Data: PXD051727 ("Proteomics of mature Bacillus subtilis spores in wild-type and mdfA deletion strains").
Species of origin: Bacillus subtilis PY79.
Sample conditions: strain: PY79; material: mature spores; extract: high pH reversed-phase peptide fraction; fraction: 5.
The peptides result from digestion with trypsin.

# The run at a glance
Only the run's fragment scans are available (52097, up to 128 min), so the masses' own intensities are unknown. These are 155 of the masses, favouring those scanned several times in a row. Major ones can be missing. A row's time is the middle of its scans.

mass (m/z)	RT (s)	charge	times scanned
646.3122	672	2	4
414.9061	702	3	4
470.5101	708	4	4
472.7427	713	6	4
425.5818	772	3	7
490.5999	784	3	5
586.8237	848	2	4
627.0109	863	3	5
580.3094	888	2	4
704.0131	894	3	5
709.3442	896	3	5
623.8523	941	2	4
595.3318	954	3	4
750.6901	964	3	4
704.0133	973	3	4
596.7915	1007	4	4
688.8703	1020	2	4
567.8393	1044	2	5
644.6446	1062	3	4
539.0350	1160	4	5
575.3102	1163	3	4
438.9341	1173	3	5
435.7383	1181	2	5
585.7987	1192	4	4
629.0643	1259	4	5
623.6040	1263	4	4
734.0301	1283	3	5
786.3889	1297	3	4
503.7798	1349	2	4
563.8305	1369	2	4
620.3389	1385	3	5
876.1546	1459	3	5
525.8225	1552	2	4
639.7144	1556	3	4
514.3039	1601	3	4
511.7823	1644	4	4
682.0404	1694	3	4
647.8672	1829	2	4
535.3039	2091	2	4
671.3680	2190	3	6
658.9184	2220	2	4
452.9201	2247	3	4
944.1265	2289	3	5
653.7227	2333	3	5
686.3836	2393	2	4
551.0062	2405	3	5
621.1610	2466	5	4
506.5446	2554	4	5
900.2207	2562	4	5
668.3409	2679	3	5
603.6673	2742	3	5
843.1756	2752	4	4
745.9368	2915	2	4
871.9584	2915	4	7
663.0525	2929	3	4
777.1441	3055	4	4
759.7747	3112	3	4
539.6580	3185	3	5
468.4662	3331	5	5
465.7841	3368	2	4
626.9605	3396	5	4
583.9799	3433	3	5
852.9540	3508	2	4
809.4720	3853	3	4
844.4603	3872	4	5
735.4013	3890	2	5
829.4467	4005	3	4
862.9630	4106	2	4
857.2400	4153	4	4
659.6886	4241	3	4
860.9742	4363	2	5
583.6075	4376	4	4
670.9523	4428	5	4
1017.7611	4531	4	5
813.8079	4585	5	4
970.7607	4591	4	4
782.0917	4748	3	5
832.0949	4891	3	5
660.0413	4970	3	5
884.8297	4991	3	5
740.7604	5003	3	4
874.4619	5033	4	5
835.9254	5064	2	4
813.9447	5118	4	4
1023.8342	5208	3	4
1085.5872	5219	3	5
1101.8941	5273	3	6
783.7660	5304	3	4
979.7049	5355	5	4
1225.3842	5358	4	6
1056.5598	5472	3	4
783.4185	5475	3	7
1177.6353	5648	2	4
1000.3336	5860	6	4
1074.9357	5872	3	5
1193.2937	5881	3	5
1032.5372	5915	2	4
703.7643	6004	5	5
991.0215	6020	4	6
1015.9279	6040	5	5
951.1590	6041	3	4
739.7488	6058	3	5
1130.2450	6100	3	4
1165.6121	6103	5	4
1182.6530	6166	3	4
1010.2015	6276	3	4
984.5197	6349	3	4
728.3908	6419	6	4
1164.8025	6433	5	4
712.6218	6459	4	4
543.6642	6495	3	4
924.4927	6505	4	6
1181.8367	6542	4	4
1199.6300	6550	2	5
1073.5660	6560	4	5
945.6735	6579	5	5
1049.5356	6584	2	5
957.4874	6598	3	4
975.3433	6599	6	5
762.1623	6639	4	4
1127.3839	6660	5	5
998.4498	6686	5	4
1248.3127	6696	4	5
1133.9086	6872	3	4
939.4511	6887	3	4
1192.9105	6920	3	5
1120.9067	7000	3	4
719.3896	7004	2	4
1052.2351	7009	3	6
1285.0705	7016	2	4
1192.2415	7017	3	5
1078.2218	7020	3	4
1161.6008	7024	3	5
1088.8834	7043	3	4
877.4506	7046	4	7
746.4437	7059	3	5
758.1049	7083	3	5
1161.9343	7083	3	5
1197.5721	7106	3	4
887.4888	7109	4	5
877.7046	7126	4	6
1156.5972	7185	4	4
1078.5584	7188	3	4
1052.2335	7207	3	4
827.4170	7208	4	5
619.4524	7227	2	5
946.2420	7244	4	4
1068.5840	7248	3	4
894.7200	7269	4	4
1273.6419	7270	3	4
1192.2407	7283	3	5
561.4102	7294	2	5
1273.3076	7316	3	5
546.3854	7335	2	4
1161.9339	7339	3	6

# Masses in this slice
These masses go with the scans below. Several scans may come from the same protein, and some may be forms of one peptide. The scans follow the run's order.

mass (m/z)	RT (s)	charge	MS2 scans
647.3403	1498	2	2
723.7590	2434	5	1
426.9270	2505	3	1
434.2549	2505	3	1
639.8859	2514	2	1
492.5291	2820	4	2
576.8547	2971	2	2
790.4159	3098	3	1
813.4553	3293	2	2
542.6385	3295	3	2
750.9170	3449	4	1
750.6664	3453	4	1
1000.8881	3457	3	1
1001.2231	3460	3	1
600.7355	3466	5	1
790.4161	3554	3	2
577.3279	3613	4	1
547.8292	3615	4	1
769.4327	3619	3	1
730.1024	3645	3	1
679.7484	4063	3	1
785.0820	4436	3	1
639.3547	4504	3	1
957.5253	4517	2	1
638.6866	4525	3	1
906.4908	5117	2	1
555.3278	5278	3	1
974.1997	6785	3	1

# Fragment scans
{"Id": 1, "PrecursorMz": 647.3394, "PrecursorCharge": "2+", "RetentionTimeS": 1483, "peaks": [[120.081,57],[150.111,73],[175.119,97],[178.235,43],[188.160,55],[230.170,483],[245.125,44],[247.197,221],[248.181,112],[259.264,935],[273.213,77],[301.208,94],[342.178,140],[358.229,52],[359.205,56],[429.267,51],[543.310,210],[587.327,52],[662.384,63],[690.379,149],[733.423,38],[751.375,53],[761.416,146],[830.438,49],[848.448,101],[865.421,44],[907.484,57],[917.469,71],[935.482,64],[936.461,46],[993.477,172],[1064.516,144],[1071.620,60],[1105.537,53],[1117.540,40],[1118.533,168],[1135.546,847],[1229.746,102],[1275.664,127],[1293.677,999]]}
Peptide matches:
1. [+229.1629]-AGANFASSPSR (prob. 99%)
Fragment annotation: 1293.677 prec, 230.170 tag ion, 543.310 b4, 993.477 y10, 690.379 b5, 761.416 b6, 342.178 y3-17, 848.448 b7, 175.119 y1, 301.208 b1, 273.213 a1, 917.469 b8-18, 935.482 b8, 662.384 a5, 907.484 a8, 120.081 imm(F), 359.205 y3, 751.375 y7, 358.229 b2, 429.267 b3, 830.438 b7-18, 936.461 y9, 245.125 y2-17, 865.421 y8, 733.423 a6

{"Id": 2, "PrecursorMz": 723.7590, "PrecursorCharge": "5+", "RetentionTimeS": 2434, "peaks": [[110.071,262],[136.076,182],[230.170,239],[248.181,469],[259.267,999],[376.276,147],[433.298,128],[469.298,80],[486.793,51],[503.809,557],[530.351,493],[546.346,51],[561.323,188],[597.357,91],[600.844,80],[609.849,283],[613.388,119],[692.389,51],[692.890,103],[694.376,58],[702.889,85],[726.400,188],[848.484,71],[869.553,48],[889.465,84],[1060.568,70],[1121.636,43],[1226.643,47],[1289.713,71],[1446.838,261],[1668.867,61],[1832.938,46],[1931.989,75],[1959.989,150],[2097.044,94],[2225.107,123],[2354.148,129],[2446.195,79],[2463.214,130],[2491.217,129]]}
Peptide matches:
1. [+229.1629]-EK[+229.1629]QEYYAT[-18.0106]SQYQHQEHYFHM[+15.9949]PGK[+229.1629] (prob. 15%)
2. [+229.1629]-EK[+229.1629]QEYYATS[-18.0106]QYQHQEHYFHM[+15.9949]PGK[+229.1629] (prob. 10%)
3. [+229.1629]-E[-18.0106]K[+229.1629]QEYYATSQYQHQEHYFHM[+15.9949]PGK[+229.1629] (prob. 5%)
4. [+229.1629]-EK[+229.1629]QE[-18.0106]YYATSQYQHQEHYFHM[+15.9949]PGK[+229.1629] (prob. 5%)
5. other (prob. 65%)
These differ only in where the modification sits.
Fragment annotation for the leading candidate: 530.351 y3, 110.071 imm(H), 230.170 tag ion, 136.076 imm(Y), 1959.989 b12, 376.276 y1, 2463.214 a16, 2491.217 b16, 2354.148 b15, 433.298 y2, 2225.107 b14, 613.388 y4-64, 2097.044 b13, 1931.989 a12, 1668.867 b10

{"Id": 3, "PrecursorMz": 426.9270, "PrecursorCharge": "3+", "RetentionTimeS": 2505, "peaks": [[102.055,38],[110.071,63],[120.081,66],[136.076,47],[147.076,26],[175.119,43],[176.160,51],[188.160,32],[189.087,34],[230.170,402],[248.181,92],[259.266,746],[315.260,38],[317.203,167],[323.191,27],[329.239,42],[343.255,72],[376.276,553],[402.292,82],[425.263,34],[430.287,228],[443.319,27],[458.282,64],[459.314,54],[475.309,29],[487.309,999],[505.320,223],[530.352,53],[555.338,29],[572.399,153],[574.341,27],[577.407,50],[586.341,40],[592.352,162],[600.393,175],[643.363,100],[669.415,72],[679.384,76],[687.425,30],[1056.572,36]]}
Peptide matches:
1. [+229.1629]-SLGLSSEK[+229.1629] (prob. 99%)
Fragment annotation: 487.309 b3, 376.276 y1, 230.170 tag ion, 430.287 b2, 505.320 y2, 600.393 b4, 317.203 b1, 592.352 y3, 572.399 a4, 402.292 a2, 679.384 y4, 669.415 b5-18, 459.314 a3, 102.055 imm(E), 687.425 b5, 574.341 y3-18

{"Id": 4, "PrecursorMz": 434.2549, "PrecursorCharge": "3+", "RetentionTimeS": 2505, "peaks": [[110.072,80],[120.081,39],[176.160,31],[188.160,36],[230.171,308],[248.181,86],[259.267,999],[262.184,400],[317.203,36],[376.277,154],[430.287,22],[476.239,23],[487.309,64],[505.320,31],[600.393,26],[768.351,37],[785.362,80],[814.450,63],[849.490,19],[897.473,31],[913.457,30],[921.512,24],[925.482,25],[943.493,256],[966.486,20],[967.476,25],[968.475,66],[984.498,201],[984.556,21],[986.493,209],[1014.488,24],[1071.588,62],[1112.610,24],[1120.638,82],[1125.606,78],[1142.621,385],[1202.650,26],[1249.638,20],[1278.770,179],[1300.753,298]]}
Peptide matches:
1. [+229.1629]-SLGLSSEK[+229.1629] + a sodium ion in place of a proton (+21.982 Da) (site open) (prob. 40%)
2. other (prob. 60%)
Fragment annotation: 230.171 tag ion, 1300.753 prec, 376.277 y1, 487.309 b3, 814.450 y5, 317.203 b1, 600.393 b4, 925.482 b7, 430.287 b2, 984.556 y7

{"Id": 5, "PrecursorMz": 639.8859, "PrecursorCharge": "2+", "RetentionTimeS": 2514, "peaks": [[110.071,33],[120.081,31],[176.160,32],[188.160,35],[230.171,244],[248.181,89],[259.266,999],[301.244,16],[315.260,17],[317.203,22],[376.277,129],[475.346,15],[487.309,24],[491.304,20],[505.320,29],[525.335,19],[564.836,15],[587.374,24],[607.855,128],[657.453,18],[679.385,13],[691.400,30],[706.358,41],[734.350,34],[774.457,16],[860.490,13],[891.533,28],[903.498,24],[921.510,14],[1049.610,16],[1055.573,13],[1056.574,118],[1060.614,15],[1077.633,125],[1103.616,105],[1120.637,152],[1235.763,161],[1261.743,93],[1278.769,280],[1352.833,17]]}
The same neutral mass as scan 3, at another charge and at about the same time. Shared peaks include that scan's b1, b3, y1, y2 and y4.
Peptide matches:
1. [+229.1629]-SLGLSSEK[+229.1629] (prob. 90%)
Fragment annotation: 1278.769 prec, 230.171 tag ion, 376.277 y1, 505.320 y2, 903.498 b7, 487.309 b3, 317.203 b1, 774.457 b6, 679.385 y4

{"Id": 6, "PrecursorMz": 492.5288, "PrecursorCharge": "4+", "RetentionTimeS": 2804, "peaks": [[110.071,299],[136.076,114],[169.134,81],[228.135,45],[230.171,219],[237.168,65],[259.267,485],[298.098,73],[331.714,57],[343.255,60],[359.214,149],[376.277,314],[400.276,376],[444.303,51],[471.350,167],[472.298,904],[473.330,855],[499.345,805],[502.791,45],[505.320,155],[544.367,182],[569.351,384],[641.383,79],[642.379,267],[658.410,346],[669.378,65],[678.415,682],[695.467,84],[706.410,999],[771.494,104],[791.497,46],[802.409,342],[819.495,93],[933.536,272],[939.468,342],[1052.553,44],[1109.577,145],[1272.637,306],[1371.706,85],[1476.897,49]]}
Peptide matches:
1. [+229.1629]-IGVPVYGIHC[+57.0215]HEK[+229.1629] (prob. 99%)
Fragment annotation: 499.345 b3, 400.276 b2, 802.409 y4, 939.468 y5, 376.277 y1, 1272.637 y8, 110.071 imm(H), 642.379 y3, 230.171 tag ion, 471.350 a3, 505.320 y2, 1109.577 y7, 136.076 imm(Y), 1371.706 y9, 695.467 b5, 343.255 b1, 1052.553 y6
Probably mixed in: [+229.1629]-ELPHINAPK[+229.1629], charge 3, m/z 492.97; its peaks: 472.298 b2, 473.330 y2, 544.367 y3, 569.351 b3, 658.410 y4, 706.410 b4, 771.494 y5, 819.495 b5, 933.536 b6

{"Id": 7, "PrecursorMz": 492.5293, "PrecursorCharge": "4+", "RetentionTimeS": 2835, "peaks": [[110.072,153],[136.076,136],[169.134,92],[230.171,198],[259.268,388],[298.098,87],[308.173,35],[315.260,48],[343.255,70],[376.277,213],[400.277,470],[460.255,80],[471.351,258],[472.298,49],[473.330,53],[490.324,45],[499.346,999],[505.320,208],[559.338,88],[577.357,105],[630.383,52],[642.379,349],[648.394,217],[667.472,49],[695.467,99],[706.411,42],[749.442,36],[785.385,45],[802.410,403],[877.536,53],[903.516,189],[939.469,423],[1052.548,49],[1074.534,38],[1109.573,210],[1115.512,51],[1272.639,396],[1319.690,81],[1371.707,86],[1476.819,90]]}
The same precursor as scan 6. Recurring here: that scan's y2, y3, y4, y5, y6, y7, y8 and y9.
Peptide matches:
1. [+229.1629]-IGVPVYGIHC[+57.0215]HEK[+229.1629] (prob. 99%)
Fragment annotation: 499.346 b3, 400.277 b2, 939.469 y5, 802.410 y4, 1272.639 y8, 642.379 y3, 471.351 a3, 376.277 y1, 1109.573 y7, 505.320 y2, 230.171 tag ion, 110.072 imm(H), 136.076 imm(Y), 695.467 b5, 298.098 int(HC[+57.0215]), 1371.707 y9, 343.255 b1, 667.472 a5, 1052.548 y6, 315.260 a1, 785.385 y4-17, 308.173 int(GIH)

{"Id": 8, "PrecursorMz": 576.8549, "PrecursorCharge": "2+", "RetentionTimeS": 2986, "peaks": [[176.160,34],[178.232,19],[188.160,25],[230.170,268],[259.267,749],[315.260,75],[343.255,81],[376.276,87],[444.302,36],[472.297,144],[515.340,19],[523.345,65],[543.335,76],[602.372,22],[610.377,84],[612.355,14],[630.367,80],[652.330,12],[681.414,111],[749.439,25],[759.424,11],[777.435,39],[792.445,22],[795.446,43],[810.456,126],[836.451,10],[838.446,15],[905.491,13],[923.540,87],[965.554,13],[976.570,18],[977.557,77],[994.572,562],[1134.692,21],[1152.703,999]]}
Peptide matches: not identified

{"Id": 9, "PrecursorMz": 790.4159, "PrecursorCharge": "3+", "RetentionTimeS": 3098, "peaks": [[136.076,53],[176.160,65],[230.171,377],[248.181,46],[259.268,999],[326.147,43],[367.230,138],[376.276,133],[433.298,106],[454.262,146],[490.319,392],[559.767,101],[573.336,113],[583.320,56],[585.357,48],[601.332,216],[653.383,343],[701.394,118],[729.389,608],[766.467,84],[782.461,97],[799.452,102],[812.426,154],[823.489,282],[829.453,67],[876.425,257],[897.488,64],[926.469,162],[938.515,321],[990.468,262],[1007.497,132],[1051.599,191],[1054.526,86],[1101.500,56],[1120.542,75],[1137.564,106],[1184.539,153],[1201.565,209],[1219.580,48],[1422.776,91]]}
Peptide matches:
1. [+229.1629]-HSFQM[+15.9949]NQTVLDGLYGGK[+229.1629] (prob. 99%)
Fragment annotation: 729.389 b4, 490.319 y3, 230.171 tag ion, 653.383 y4, 938.515 y7, 823.489 y6, 990.468 b6, 876.425 b5, 601.332 b3, 1201.565 b8-18, 1051.599 y8, 926.469 b6-64, 812.426 b5-64, 454.262 b2, 367.230 b1, 376.276 y1, 701.394 a4, 573.336 a3, 433.298 y2, 559.767 b7^2+, 1054.526 b7-64, 766.467 y5, 583.320 b3-18, 1101.500 b7-17, 136.076 imm(Y), 1219.580 b8

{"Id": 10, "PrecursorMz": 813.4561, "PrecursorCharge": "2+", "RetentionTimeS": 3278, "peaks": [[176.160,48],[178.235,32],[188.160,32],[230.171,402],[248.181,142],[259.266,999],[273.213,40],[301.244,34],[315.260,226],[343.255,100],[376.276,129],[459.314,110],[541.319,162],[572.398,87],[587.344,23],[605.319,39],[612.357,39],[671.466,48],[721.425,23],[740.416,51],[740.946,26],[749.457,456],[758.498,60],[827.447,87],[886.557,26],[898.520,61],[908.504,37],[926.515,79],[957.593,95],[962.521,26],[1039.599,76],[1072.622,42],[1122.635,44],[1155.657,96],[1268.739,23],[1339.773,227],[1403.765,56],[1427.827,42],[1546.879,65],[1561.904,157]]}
Peptide matches:
1. [+229.1629]-IM[+15.9949]DAQSVLM[+15.9949]K[+229.1629] (prob. 90%)
Fragment annotation: 230.171 tag ion, 315.260 a1, 541.319 b3-64, 376.276 y1, 459.314 y2-64, 343.255 b1, 957.593 y7-64, 827.447 b6-64, 572.398 y3-64, 926.515 b7-64, 1039.599 b8-64, 758.498 y5-64, 740.416 b5-64, 671.466 y4-64, 1072.622 y8-64, 605.319 b3, 612.357 b4-64, 886.557 y6-64

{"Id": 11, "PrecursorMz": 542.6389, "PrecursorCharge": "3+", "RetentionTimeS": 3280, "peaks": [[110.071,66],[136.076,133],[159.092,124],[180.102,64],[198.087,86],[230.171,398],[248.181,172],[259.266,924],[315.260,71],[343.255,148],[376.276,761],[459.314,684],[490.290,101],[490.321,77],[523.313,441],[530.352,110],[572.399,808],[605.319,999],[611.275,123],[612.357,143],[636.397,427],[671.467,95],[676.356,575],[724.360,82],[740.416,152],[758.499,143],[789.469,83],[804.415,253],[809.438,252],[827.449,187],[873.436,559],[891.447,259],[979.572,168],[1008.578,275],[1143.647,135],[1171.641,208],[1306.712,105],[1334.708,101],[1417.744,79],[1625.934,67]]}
The same neutral mass as scan 10, in a different charge state and at about the same time. Shared peaks include scan 10's b1, b3 and y1.
Peptide matches:
1. [+229.1629]-IM[+15.9949]DAQSVLM[+15.9949]K[+229.1629] (prob. 99%)
Fragment annotation: 605.319 b3, 572.399 y3-64, 376.276 y1, 459.314 y2-64, 676.356 b4, 873.436 b6-18, 523.313 y2, 636.397 y3, 230.171 tag ion, 891.447 b6, 804.415 b5, 827.449 b6-64, 740.416 b5-64, 343.255 b1, 758.499 y5-64, 612.357 b4-64, 490.290 b2, 671.467 y4-64, 315.260 a1

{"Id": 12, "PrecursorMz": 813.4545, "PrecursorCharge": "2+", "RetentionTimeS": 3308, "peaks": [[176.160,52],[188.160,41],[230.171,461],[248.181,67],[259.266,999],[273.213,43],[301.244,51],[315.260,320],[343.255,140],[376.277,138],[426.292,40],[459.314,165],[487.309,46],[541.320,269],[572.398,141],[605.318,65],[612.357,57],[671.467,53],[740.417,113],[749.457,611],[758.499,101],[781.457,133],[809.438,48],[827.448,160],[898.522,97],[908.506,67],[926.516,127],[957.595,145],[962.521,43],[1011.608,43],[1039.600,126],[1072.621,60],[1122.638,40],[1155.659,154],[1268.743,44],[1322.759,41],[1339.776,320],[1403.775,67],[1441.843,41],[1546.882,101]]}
Same neutral mass as scan 11, at another charge and at about the same time. Shared peaks include that scan's b1, b3 and y1.
Peptide matches:
1. [+229.1629]-IM[+15.9949]DAQSVLM[+15.9949]K[+229.1629] (prob. 90%)
Fragment annotation: 230.171 tag ion, 315.260 a1, 541.320 b3-64, 459.314 y2-64, 827.448 b6-64, 957.595 y7-64, 572.398 y3-64, 343.255 b1, 376.277 y1, 781.457 prec-64^2+, 926.516 b7-64, 1039.600 b8-64, 740.417 b5-64, 758.499 y5-64, 605.318 b3, 1072.621 y8-64, 612.357 b4-64, 671.467 y4-64, 426.292 b2-64

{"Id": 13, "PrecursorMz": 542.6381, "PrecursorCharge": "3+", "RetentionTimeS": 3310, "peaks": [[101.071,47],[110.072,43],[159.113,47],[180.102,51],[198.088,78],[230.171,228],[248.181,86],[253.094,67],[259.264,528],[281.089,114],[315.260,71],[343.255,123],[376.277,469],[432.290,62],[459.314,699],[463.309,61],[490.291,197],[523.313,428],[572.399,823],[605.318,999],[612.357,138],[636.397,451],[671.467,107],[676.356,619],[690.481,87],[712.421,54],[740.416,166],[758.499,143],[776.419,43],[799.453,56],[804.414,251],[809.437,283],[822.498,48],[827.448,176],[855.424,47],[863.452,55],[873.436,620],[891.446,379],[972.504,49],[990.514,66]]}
The same neutral mass as scan 12, at another charge and at about the same time. The peaks in common include scan 12's b1, b3 and y1.
Peptide matches:
1. [+229.1629]-IM[+15.9949]DAQSVLM[+15.9949]K[+229.1629] (prob. 99%)
Fragment annotation: 605.318 b3, 572.399 y3-64, 459.314 y2-64, 873.436 b6-18, 676.356 b4, 376.277 y1, 636.397 y3, 523.313 y2, 891.446 b6, 804.414 b5, 230.171 tag ion, 490.291 b2, 827.448 b6-64, 740.416 b5-64, 758.499 y5-64, 612.357 b4-64, 343.255 b1, 671.467 y4-64, 315.260 a1, 990.514 b7, 863.452 a6, 972.504 b7-18, 822.498 y5, 101.071 imm(Q), 776.419 a5

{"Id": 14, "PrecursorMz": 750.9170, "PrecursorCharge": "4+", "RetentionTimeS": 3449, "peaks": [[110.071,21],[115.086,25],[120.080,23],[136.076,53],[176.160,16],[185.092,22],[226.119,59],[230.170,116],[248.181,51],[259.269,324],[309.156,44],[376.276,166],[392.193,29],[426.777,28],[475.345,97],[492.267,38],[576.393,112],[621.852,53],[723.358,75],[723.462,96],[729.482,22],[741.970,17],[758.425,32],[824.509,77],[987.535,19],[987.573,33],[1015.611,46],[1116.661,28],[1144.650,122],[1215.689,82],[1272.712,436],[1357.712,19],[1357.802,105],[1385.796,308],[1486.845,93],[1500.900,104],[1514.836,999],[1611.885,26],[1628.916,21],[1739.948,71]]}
Peptide matches:
1. [+229.1629]-K[+229.1629]HQYEAGLEPQTTAYTFTVK[+229.1629] selected as M+1 (prob. 99%)
Fragment annotation: 1514.836 b9, 1272.712 b7, 1385.796 b8, 376.276 y1, 1144.650 b5, 230.170 tag ion, 576.393 y3, 1357.802 a8, 475.345 y2, 723.462 y4, 1486.845 a9, 1215.689 b6, 824.509 y5, 1739.948 b11, 226.119 int(PQ), 621.852 y9-18^2+, 136.076 imm(Y), 1015.611 b4, 987.573 y6, 426.777 b3^2+, 1116.661 a5, 1611.885 b10, 120.080 imm(F), 110.071 imm(H)

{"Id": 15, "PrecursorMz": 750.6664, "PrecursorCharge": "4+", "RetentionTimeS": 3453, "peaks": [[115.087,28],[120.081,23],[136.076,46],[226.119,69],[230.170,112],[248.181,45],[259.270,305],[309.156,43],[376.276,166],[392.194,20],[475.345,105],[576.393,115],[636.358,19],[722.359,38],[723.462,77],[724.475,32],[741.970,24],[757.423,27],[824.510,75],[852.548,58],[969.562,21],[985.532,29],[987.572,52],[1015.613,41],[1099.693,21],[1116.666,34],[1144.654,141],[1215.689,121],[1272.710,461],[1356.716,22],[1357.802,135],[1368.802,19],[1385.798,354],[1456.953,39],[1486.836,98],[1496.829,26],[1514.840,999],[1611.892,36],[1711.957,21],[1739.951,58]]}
Peptide matches:
1. [+229.1629]-K[+229.1629]HQYEAGLEPQTTAYTFTVK[+229.1629] (prob. 99%)
Fragment annotation: 1514.840 b9, 1272.710 b7, 1385.798 b8, 376.276 y1, 1144.654 b5, 1357.802 a8, 1215.689 b6, 576.393 y3, 230.170 tag ion, 475.345 y2, 1486.836 a9, 723.462 y4, 824.510 y5, 226.119 int(PQ), 852.548 b3, 1739.951 b11, 987.572 y6, 136.076 imm(Y), 1015.613 b4, 1611.892 b10, 1116.666 a5, 1496.829 b9-18, 120.081 imm(F), 969.562 y6-18, 1711.957 a11

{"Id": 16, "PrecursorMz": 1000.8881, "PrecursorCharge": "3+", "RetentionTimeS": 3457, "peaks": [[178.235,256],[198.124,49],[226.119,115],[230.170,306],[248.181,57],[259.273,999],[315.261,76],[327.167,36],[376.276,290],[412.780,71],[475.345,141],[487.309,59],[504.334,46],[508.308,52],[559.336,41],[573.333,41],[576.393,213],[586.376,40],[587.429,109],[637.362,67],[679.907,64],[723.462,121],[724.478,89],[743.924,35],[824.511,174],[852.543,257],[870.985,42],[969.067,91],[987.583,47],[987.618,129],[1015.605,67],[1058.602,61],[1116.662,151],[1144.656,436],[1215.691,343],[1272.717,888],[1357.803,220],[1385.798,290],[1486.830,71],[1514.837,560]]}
Peptide matches:
1. [+229.1629]-K[+229.1629]HQYEAGLEPQTTAYTFTVK[+229.1629] selected as M+1 (prob. 98%)
Fragment annotation: 1272.717 b7, 1514.837 b9, 1144.656 b5, 1215.691 b6, 230.170 tag ion, 376.276 y1, 1385.798 b8, 852.543 b3, 1357.803 a8, 576.393 y3, 824.511 y5, 1116.662 a5, 475.345 y2, 987.618 a4, 723.462 y4, 226.119 int(PQ), 587.429 b1, 1015.605 b4, 1058.602 y7, 508.308 b4^2+, 198.124 int(PQ-28), 987.583 y6, 327.167 int(PQT)

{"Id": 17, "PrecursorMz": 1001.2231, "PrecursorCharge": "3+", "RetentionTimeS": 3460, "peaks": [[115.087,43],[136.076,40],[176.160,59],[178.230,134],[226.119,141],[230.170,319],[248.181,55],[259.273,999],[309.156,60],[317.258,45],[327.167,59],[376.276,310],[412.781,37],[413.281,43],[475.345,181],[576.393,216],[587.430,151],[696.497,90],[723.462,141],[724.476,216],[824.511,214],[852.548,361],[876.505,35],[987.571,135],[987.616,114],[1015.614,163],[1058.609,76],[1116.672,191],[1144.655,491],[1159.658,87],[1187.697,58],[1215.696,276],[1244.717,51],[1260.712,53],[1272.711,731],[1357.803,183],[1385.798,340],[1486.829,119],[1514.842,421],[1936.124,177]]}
Peptide matches:
1. [+229.1629]-K[+229.1629]HQYEAGLEPQTTAYTFTVK[+229.1629] selected as M+2 (prob. 99%)
Fragment annotation: 1272.711 b7, 1144.655 b5, 1514.842 b9, 852.548 b3, 1385.798 b8, 230.170 tag ion, 376.276 y1, 1215.696 b6, 576.393 y3, 824.511 y5, 1357.803 a8, 475.345 y2, 1015.614 b4, 587.430 b1, 723.462 y4, 226.119 int(PQ), 987.571 y6, 987.616 a4, 696.497 a2, 1159.658 y8, 1058.609 y7, 309.156 int(PQT-18), 327.167 int(PQT), 1187.697 a6, 1260.712 y9, 1244.717 a7, 136.076 imm(Y)

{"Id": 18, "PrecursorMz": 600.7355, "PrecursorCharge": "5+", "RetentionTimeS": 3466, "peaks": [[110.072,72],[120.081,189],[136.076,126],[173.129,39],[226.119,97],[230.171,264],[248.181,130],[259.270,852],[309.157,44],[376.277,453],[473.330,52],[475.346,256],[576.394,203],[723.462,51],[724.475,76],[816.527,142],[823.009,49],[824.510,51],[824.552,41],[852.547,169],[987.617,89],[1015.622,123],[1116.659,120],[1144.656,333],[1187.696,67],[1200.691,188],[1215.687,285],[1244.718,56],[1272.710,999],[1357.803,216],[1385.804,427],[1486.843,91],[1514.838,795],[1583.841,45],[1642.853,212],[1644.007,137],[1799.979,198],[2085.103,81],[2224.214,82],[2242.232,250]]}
Same neutral mass as scan 15, in a different charge state and at about the same time. Recurring here: that scan's b7, b8, b9, y1, y2, y3, y4 and y5.
Peptide matches:
1. [+229.1629]-K[+229.1629]HQYEAGLEPQTTAYTFTVK[+229.1629] (prob. 99%)
Fragment annotation: 1272.710 b7, 1514.838 b9, 376.277 y1, 1385.804 b8, 1144.656 b5, 1215.687 b6, 230.171 tag ion, 475.346 y2, 1357.803 a8, 576.394 y3, 120.081 imm(F), 852.547 b3, 136.076 imm(Y), 1116.659 a5, 226.119 int(PQ), 1486.843 a9, 110.072 imm(H), 1187.696 a6, 1244.718 a7, 824.510 y5, 723.462 y4, 824.552 a3

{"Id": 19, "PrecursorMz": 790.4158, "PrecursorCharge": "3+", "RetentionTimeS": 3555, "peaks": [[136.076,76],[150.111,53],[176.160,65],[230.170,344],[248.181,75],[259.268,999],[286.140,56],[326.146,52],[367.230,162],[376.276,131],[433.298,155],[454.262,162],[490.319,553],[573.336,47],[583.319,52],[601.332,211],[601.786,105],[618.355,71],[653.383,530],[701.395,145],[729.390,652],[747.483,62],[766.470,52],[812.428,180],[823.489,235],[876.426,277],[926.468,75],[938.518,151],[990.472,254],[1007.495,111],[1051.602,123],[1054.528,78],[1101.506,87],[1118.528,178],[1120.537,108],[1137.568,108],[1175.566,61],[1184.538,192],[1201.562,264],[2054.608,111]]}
The same precursor as scan 9, but 8 min later. Shared peaks include that scan's y1, y2, y3, y4, y5, y6, y7 and y8.
Peptide matches:
1. [+229.1629]-HSFQM[+15.9949]NQTVLDGLYGGK[+229.1629] (prob. 99%)
Fragment annotation: 729.390 b4, 490.319 y3, 653.383 y4, 230.170 tag ion, 876.426 b5, 1201.562 b8-18, 990.472 b6, 823.489 y6, 601.332 b3, 812.428 b5-64, 1118.528 b7, 367.230 b1, 454.262 b2, 433.298 y2, 938.518 y7, 701.395 a4, 376.276 y1, 1051.602 y8, 1101.506 b7-17, 1054.528 b7-64, 136.076 imm(Y), 926.468 b6-64, 286.140 int(LDG), 583.319 b3-18, 766.470 y5, 573.336 a3

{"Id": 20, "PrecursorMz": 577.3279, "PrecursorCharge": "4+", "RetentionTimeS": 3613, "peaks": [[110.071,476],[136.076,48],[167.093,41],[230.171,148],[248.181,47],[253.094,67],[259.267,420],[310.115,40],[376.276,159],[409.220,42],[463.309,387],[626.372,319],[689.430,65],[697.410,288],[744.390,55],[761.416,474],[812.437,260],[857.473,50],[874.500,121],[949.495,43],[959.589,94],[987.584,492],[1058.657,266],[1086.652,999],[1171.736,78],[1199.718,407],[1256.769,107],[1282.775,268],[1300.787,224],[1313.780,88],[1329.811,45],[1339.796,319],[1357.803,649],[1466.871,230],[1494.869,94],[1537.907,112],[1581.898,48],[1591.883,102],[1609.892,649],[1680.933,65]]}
Peptide matches:
1. [+229.1629]-YRPDILVITGHDAYSK[+229.1629] (prob. 99%)
Fragment annotation: 1086.652 b7, 1357.803 b10, 1609.892 b12, 987.584 b6, 110.071 imm(H), 761.416 b4, 463.309 y2, 626.372 y3, 1339.796 b10-18, 697.410 y4, 1282.775 b9-18, 1058.657 a7, 812.437 y5, 1466.871 a11, 1300.787 b9, 376.276 y1, 230.171 tag ion, 874.500 b5, 1591.883 b12-18, 1494.869 b11, 959.589 a6, 253.094 int(HD), 1680.933 b13, 744.390 b4-17, 857.473 b5-17, 136.076 imm(Y), 1581.898 a12, 1329.811 a10, 949.495 y6, 409.220 int(ITGH), 310.115 int(GHD)

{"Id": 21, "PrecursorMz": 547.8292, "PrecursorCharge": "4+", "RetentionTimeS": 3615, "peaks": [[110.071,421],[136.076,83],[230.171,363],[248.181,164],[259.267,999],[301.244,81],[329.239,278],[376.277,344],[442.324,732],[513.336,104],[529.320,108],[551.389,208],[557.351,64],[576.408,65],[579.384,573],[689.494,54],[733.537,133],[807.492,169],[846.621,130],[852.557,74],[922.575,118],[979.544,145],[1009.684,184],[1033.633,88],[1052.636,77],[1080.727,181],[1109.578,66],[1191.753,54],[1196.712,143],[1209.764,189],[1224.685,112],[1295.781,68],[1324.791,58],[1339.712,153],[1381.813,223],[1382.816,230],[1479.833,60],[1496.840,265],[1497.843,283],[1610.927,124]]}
Peptide matches:
1. [+229.1629]-VLHLDGDEAYLK[+229.1629]K[+229.1629] (prob. 99%)
Fragment annotation: 442.324 b2, 579.384 b3, 110.071 imm(H), 230.171 tag ion, 376.277 y1, 1497.843 y9 M+1, 329.239 b1, 1496.840 y9, 1382.816 y8 M+1, 1381.813 y8, 551.389 a3, 1209.764 y6, 1009.684 y4, 1080.727 y5, 807.492 b5, 979.544 b7, 733.537 y2, 846.621 y3, 136.076 imm(Y), 301.244 a1, 1324.791 y7, 1191.753 y6-18

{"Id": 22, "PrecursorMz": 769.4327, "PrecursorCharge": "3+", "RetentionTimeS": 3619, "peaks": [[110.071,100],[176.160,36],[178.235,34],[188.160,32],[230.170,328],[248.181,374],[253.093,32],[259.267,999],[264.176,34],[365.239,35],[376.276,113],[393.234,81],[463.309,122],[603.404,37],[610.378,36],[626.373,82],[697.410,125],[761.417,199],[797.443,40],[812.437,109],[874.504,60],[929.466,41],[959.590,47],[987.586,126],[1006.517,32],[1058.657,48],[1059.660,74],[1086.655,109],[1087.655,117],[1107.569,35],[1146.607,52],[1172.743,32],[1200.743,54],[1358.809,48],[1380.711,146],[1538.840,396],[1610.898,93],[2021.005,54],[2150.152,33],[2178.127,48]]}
Same neutral mass as scan 20, in a different charge state and at about the same time. Shared peaks include scan 20's b5, b6, b7, y1, y2, y3, y4 and y5.
Peptide matches:
1. [+229.1629]-YRPDILVITGHDAYSK[+229.1629] (prob. 99%)
Fragment annotation: 230.170 tag ion, 761.417 b4, 987.586 b6, 697.410 y4, 463.309 y2, 1087.655 b7 M+1, 376.276 y1, 812.437 y5, 1086.655 b7, 110.071 imm(H), 626.373 y3, 393.234 b1, 874.504 b5, 1058.657 a7, 959.590 a6, 365.239 a1, 1107.569 y8, 1006.517 y7

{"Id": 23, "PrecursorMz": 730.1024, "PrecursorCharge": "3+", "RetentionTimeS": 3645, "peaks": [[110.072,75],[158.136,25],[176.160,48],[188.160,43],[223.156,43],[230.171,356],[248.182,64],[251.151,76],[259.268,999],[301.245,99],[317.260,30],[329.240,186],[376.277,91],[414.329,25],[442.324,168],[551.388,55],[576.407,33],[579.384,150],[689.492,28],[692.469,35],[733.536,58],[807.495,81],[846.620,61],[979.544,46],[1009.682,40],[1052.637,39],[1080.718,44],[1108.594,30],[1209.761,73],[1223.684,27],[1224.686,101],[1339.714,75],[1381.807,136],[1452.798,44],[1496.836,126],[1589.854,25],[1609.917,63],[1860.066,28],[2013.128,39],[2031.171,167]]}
Same neutral mass as scan 21, in a different charge state and at about the same time. Shared peaks include that scan's y1, y2, y3, y4, y5, y6, y8 and y9.
Peptide matches:
1. [+229.1629]-VLHLDGDEAYLK[+229.1629]K[+229.1629] (prob. 99%)
Fragment annotation: 230.171 tag ion, 329.240 b1, 442.324 b2, 579.384 b3, 1381.807 y8, 1496.836 y9, 301.245 a1, 376.277 y1, 807.495 b5, 251.151 int(LH), 110.072 imm(H), 1209.761 y6, 1609.917 y10, 846.620 y3, 733.536 y2, 551.388 a3, 979.544 b7, 1080.718 y5, 223.156 int(LH-28), 1009.682 y4, 692.469 b4, 1108.594 b8, 1860.066 y12, 414.329 a2

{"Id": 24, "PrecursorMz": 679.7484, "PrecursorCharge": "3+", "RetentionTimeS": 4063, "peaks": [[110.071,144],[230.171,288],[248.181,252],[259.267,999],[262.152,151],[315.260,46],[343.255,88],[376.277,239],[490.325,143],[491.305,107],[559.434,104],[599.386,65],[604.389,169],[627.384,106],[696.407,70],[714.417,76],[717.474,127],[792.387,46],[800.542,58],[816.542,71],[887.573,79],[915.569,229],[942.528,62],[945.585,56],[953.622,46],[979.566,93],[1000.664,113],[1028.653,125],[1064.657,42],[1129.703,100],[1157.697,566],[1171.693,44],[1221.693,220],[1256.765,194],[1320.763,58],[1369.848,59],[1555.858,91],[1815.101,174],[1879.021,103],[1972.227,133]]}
Peptide matches:
1. [+229.1629]-K[+229.1629]M[+15.9949]SASIEVLLDK[+229.1629] (prob. 99%)
Fragment annotation: 1157.697 b7-64, 230.171 tag ion, 376.277 y1, 915.569 b5-64, 1221.693 b7, 1256.765 b8-64, 604.389 y3, 717.474 y4, 1028.653 b6-64, 491.305 y2, 559.434 a1, 979.566 b5, 816.542 y5, 1369.848 b9-64, 1320.763 b8, 945.585 y6

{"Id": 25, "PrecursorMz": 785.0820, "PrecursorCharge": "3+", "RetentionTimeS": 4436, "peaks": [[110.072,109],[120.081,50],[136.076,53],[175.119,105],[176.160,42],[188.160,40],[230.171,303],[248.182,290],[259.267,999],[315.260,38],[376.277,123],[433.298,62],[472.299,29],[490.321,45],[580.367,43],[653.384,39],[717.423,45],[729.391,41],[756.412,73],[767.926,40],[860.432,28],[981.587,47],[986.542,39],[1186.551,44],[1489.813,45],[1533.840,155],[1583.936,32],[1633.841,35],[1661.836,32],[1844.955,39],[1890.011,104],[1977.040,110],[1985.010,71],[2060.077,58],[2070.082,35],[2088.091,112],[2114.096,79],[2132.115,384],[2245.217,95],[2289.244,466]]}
Relative to scan 19, this peptide measures about 16.00 Da lighter. The peaks in common include that scan's b4, y1, y2, y3 and y4. Shifted by that mass: that scan's b5 to 860.432.
Peptide matches:
1. [+229.1629]-HSFQMNQTVLDGLYGGK[+229.1629] (prob. 90%)
Fragment annotation: 230.171 tag ion, 376.277 y1, 110.072 imm(H), 433.298 y2, 136.076 imm(Y), 120.081 imm(F), 490.321 y3, 1186.551 b8-17, 729.391 b4, 653.384 y4, 860.432 b5

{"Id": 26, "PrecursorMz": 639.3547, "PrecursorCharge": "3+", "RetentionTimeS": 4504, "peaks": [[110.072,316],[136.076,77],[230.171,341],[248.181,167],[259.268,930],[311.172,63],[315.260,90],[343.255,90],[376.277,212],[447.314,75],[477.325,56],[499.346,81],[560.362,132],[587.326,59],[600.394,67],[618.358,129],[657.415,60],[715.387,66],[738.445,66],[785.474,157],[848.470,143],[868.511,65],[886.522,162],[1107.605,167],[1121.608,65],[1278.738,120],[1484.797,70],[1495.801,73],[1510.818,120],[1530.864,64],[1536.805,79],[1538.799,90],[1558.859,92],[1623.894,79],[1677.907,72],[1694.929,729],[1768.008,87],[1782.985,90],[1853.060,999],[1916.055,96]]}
Peptide matches:
1. [+229.1629]-LM[+15.9949]NELPFSPYTK[+229.1629] selected as M+2 (prob. 20%)
2. [+229.1629]-LSGFAVGADDYITK[+229.1629] selected as M+1 (prob. 5%)
3. other (prob. 75%)
More than one sequence is compatible with the scan.
Fragment annotation for the leading candidate: 230.171 tag ion, 376.277 y1, 343.255 b1, 1538.799 b11, 315.260 a1, 136.076 imm(Y), 477.325 y2

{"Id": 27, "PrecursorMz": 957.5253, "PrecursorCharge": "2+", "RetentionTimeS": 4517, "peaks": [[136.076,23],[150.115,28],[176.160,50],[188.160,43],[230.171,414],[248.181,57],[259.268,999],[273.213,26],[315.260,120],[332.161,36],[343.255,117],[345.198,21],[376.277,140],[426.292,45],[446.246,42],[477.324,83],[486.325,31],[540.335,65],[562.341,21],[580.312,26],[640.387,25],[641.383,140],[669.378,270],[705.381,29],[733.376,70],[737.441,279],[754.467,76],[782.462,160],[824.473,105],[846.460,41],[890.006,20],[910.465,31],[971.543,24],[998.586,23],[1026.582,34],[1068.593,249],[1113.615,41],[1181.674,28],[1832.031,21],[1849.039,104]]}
Peptide matches:
1. [+229.1629]-LM[+15.9949]NELPFSPYTK[+229.1629] (prob. 99%)
Fragment annotation: 230.171 tag ion, 737.441 y4, 669.378 b4-64, 1068.593 y7, 782.462 b5-64, 376.277 y1, 315.260 a1, 343.255 b1, 824.473 y5, 477.324 y2, 733.376 b4, 540.335 b3-64, 426.292 b2-64, 846.460 b5, 1113.615 b8-64, 332.161 int(PFS), 1026.582 b7-64, 705.381 a4, 1181.674 y8, 640.387 y3, 971.543 y6, 136.076 imm(Y)

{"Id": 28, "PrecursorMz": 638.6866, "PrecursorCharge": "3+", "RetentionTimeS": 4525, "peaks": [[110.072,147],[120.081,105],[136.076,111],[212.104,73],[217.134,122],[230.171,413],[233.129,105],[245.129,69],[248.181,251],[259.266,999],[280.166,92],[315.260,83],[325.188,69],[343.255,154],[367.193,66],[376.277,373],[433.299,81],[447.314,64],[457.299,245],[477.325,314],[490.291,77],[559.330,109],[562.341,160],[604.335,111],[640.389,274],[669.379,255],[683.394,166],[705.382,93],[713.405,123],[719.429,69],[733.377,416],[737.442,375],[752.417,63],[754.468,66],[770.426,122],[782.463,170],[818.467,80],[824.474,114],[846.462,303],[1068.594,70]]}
Same neutral mass as scan 27, at another charge and at about the same time. Shared peaks include scan 27's b4, b5, y1, y2, y3, y4, y5 and y7.
Peptide matches:
1. [+229.1629]-LM[+15.9949]NELPFSPYTK[+229.1629] (prob. 99%)
Fragment annotation: 733.377 b4, 230.171 tag ion, 737.442 y4, 376.277 y1, 477.325 y2, 846.462 b5, 640.389 y3, 669.379 b4-64, 782.463 b5-64, 343.255 b1, 217.134 int(PF-28), 824.474 y5, 136.076 imm(Y), 604.335 b3, 120.081 imm(F), 705.382 a4, 315.260 a1, 818.467 a5, 490.291 b2, 1068.594 y7, 245.129 int(PF), 719.429 y4-18

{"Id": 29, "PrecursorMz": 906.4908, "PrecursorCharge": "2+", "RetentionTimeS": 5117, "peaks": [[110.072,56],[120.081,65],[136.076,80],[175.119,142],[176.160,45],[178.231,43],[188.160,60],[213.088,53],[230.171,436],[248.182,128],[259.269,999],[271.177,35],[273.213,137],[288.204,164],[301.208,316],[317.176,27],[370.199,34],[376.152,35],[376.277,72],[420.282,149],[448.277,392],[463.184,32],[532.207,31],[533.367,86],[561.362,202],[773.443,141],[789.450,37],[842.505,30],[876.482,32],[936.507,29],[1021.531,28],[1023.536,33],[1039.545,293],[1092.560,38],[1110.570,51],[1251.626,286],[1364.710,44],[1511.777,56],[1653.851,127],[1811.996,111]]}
Peptide matches:
1. [+229.1629]-AFLPDYSSITAEIR (prob. 99%)
Fragment annotation: 230.171 tag ion, 448.277 b2, 301.208 b1, 1039.545 y9, 1251.626 y11, 561.362 b3, 288.204 y2, 420.282 a2, 175.119 y1, 773.443 b5, 273.213 a1, 533.367 a3, 136.076 imm(Y), 120.081 imm(F), 1511.777 y13, 213.088 int(PD), 1110.570 b8, 1364.710 y12, 1092.560 b8-18, 789.450 y7, 271.177 y2-17, 376.152 int(PDY), 1023.536 b7, 463.184 int(PDYS), 876.482 y8, 936.507 b6, 1021.531 y9-18

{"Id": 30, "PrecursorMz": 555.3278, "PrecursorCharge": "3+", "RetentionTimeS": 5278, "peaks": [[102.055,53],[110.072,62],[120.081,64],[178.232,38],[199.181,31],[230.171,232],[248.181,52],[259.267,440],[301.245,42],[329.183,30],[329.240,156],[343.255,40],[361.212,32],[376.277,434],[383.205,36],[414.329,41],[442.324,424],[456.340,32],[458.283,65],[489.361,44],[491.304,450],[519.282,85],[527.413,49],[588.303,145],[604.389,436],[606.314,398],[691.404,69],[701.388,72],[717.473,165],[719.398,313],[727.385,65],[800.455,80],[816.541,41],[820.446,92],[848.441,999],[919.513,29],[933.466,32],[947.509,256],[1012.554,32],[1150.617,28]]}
Relative to scan 24, this peptide measures about 373.26 Da lighter. The peaks in common include that scan's y1, y2, y3, y4 and y5. Shifted by that mass: that scan's b5 to 606.314 (b4 here), b7 to 848.441 (b6 here), b8 to 947.509 (b7 here).
Peptide matches:
1. [+229.1629]-MSASIEVLLDK[+229.1629] (prob. 99%)
Fragment annotation: 848.441 b6, 491.304 y2, 604.389 y3, 376.277 y1, 606.314 b4, 719.398 b5, 947.509 b7, 230.171 tag ion, 717.473 y4, 588.303 b4-18, 820.446 a6, 519.282 b3, 701.388 b5-18, 691.404 a5, 102.055 imm(E), 816.541 y5, 361.212 b1, 919.513 a7

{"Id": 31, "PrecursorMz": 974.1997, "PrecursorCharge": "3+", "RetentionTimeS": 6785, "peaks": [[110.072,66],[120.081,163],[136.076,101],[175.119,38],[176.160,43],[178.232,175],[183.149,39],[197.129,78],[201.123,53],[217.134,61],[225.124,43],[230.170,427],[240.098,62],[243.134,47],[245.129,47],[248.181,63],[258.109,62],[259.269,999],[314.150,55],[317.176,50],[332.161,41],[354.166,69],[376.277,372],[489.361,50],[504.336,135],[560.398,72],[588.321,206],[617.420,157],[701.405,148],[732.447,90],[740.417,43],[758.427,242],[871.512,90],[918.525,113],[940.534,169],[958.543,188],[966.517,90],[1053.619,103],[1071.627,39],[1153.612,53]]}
Peptide matches:
1. [+229.1629]-SAAEIGISLPFSIEDLEWDLQK[+229.1629] selected as M+1 (prob. 99%)
Fragment annotation: 230.170 tag ion, 376.277 y1, 758.427 b6, 588.321 b4, 958.543 b8, 940.534 b8-18, 120.081 imm(F), 617.420 y3, 701.405 b5, 504.336 y2, 918.525 y5, 1053.619 b9-18, 732.447 y4, 871.512 b7, 217.134 int(PF-28), 314.150 int(PFS-18), 201.123 int(IS), 245.129 int(PF), 243.134 int(EI), 740.417 b6-18, 225.124 int(EI-18), 332.161 int(PFS), 1071.627 b9

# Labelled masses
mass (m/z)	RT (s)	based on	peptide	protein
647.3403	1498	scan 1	[+229.1629]-AGANFASSPSR	yabG
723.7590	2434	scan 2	[+229.1629]-EK[+229.1629]QEYYAT[-18.0106]SQYQHQEHYFHM[+15.9949]PGK[+229.1629] (only a guess)	yabG, if the peptide is right
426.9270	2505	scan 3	[+229.1629]-SLGLSSEK[+229.1629]	bcsA
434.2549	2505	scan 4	[+229.1629]-SLGLSSEK[+229.1629] plus a sodium ion in place of a proton (+21.982 Da), site not determined (only a guess)	bcsA, if the peptide is right
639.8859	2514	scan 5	[+229.1629]-SLGLSSEK[+229.1629]	bcsA
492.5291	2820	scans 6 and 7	[+229.1629]-IGVPVYGIHC[+57.0215]HEK[+229.1629]	yabG
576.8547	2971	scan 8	not assigned	-
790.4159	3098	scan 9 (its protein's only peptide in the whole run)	[+229.1629]-HSFQM[+15.9949]NQTVLDGLYGGK[+229.1629]	panB (rests on one peptide)
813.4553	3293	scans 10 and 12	[+229.1629]-IM[+15.9949]DAQSVLM[+15.9949]K[+229.1629]	bcsA
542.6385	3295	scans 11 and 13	[+229.1629]-IM[+15.9949]DAQSVLM[+15.9949]K[+229.1629]	bcsA
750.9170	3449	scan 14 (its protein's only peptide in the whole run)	[+229.1629]-K[+229.1629]HQYEAGLEPQTTAYTFTVK[+229.1629] selected as M+1	dat (rests on one peptide)
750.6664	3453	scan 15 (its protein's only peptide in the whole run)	[+229.1629]-K[+229.1629]HQYEAGLEPQTTAYTFTVK[+229.1629]	dat (rests on one peptide)
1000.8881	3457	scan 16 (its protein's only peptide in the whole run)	[+229.1629]-K[+229.1629]HQYEAGLEPQTTAYTFTVK[+229.1629] selected as M+1	dat (rests on one peptide)
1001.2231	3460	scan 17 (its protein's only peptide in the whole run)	[+229.1629]-K[+229.1629]HQYEAGLEPQTTAYTFTVK[+229.1629] selected as M+2	dat (rests on one peptide)
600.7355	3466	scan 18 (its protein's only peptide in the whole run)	[+229.1629]-K[+229.1629]HQYEAGLEPQTTAYTFTVK[+229.1629]	dat (rests on one peptide)
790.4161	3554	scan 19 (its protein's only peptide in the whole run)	[+229.1629]-HSFQM[+15.9949]NQTVLDGLYGGK[+229.1629]	panB (rests on one peptide)
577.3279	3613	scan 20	[+229.1629]-YRPDILVITGHDAYSK[+229.1629]	yabG
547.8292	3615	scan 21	[+229.1629]-VLHLDGDEAYLK[+229.1629]K[+229.1629]	yabG
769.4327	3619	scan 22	[+229.1629]-YRPDILVITGHDAYSK[+229.1629]	yabG
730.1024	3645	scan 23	[+229.1629]-VLHLDGDEAYLK[+229.1629]K[+229.1629]	yabG
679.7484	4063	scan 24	[+229.1629]-K[+229.1629]M[+15.9949]SASIEVLLDK[+229.1629]	yabG
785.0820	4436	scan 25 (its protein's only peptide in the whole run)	[+229.1629]-HSFQMNQTVLDGLYGGK[+229.1629]	panB (rests on one peptide)
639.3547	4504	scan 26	[+229.1629]-LM[+15.9949]NELPFSPYTK[+229.1629] selected as M+2 (only a guess)	bcsA, if the peptide is right
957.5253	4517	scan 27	[+229.1629]-LM[+15.9949]NELPFSPYTK[+229.1629]	bcsA
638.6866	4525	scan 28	[+229.1629]-LM[+15.9949]NELPFSPYTK[+229.1629]	bcsA
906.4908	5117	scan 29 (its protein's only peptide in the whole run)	[+229.1629]-AFLPDYSSITAEIR	mtnE (rests on one peptide)
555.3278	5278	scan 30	[+229.1629]-MSASIEVLLDK[+229.1629]	yabG
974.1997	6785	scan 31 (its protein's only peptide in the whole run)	[+229.1629]-SAAEIGISLPFSIEDLEWDLQK[+229.1629] selected as M+1	dat (rests on one peptide)

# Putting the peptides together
- Scans 1, 6, 7, 20, 21, 22, 23, 24 and 30: 6 peptides of Sporulation-specific protease YabG (yabG, P37548). These scans cover residues 111-123, 131-171 and 222-232 of its 290 residues. Scan 2 may belong here too.
- Scans 3, 5, 10, 11, 12, 13, 27 and 28: 3 peptides of Putative chalcone synthase (bcsA, P54157). These scans cover residues 124-135, 221-230 and 298-305 of its 365 residues. Scans 4 and 26 may belong here too.
- Scans 14, 15, 16, 17, 18 and 31: 2 peptides of D-alanine aminotransferase (dat, O07597). These scans cover residues 54-75 and 99-118 of its 282 residues.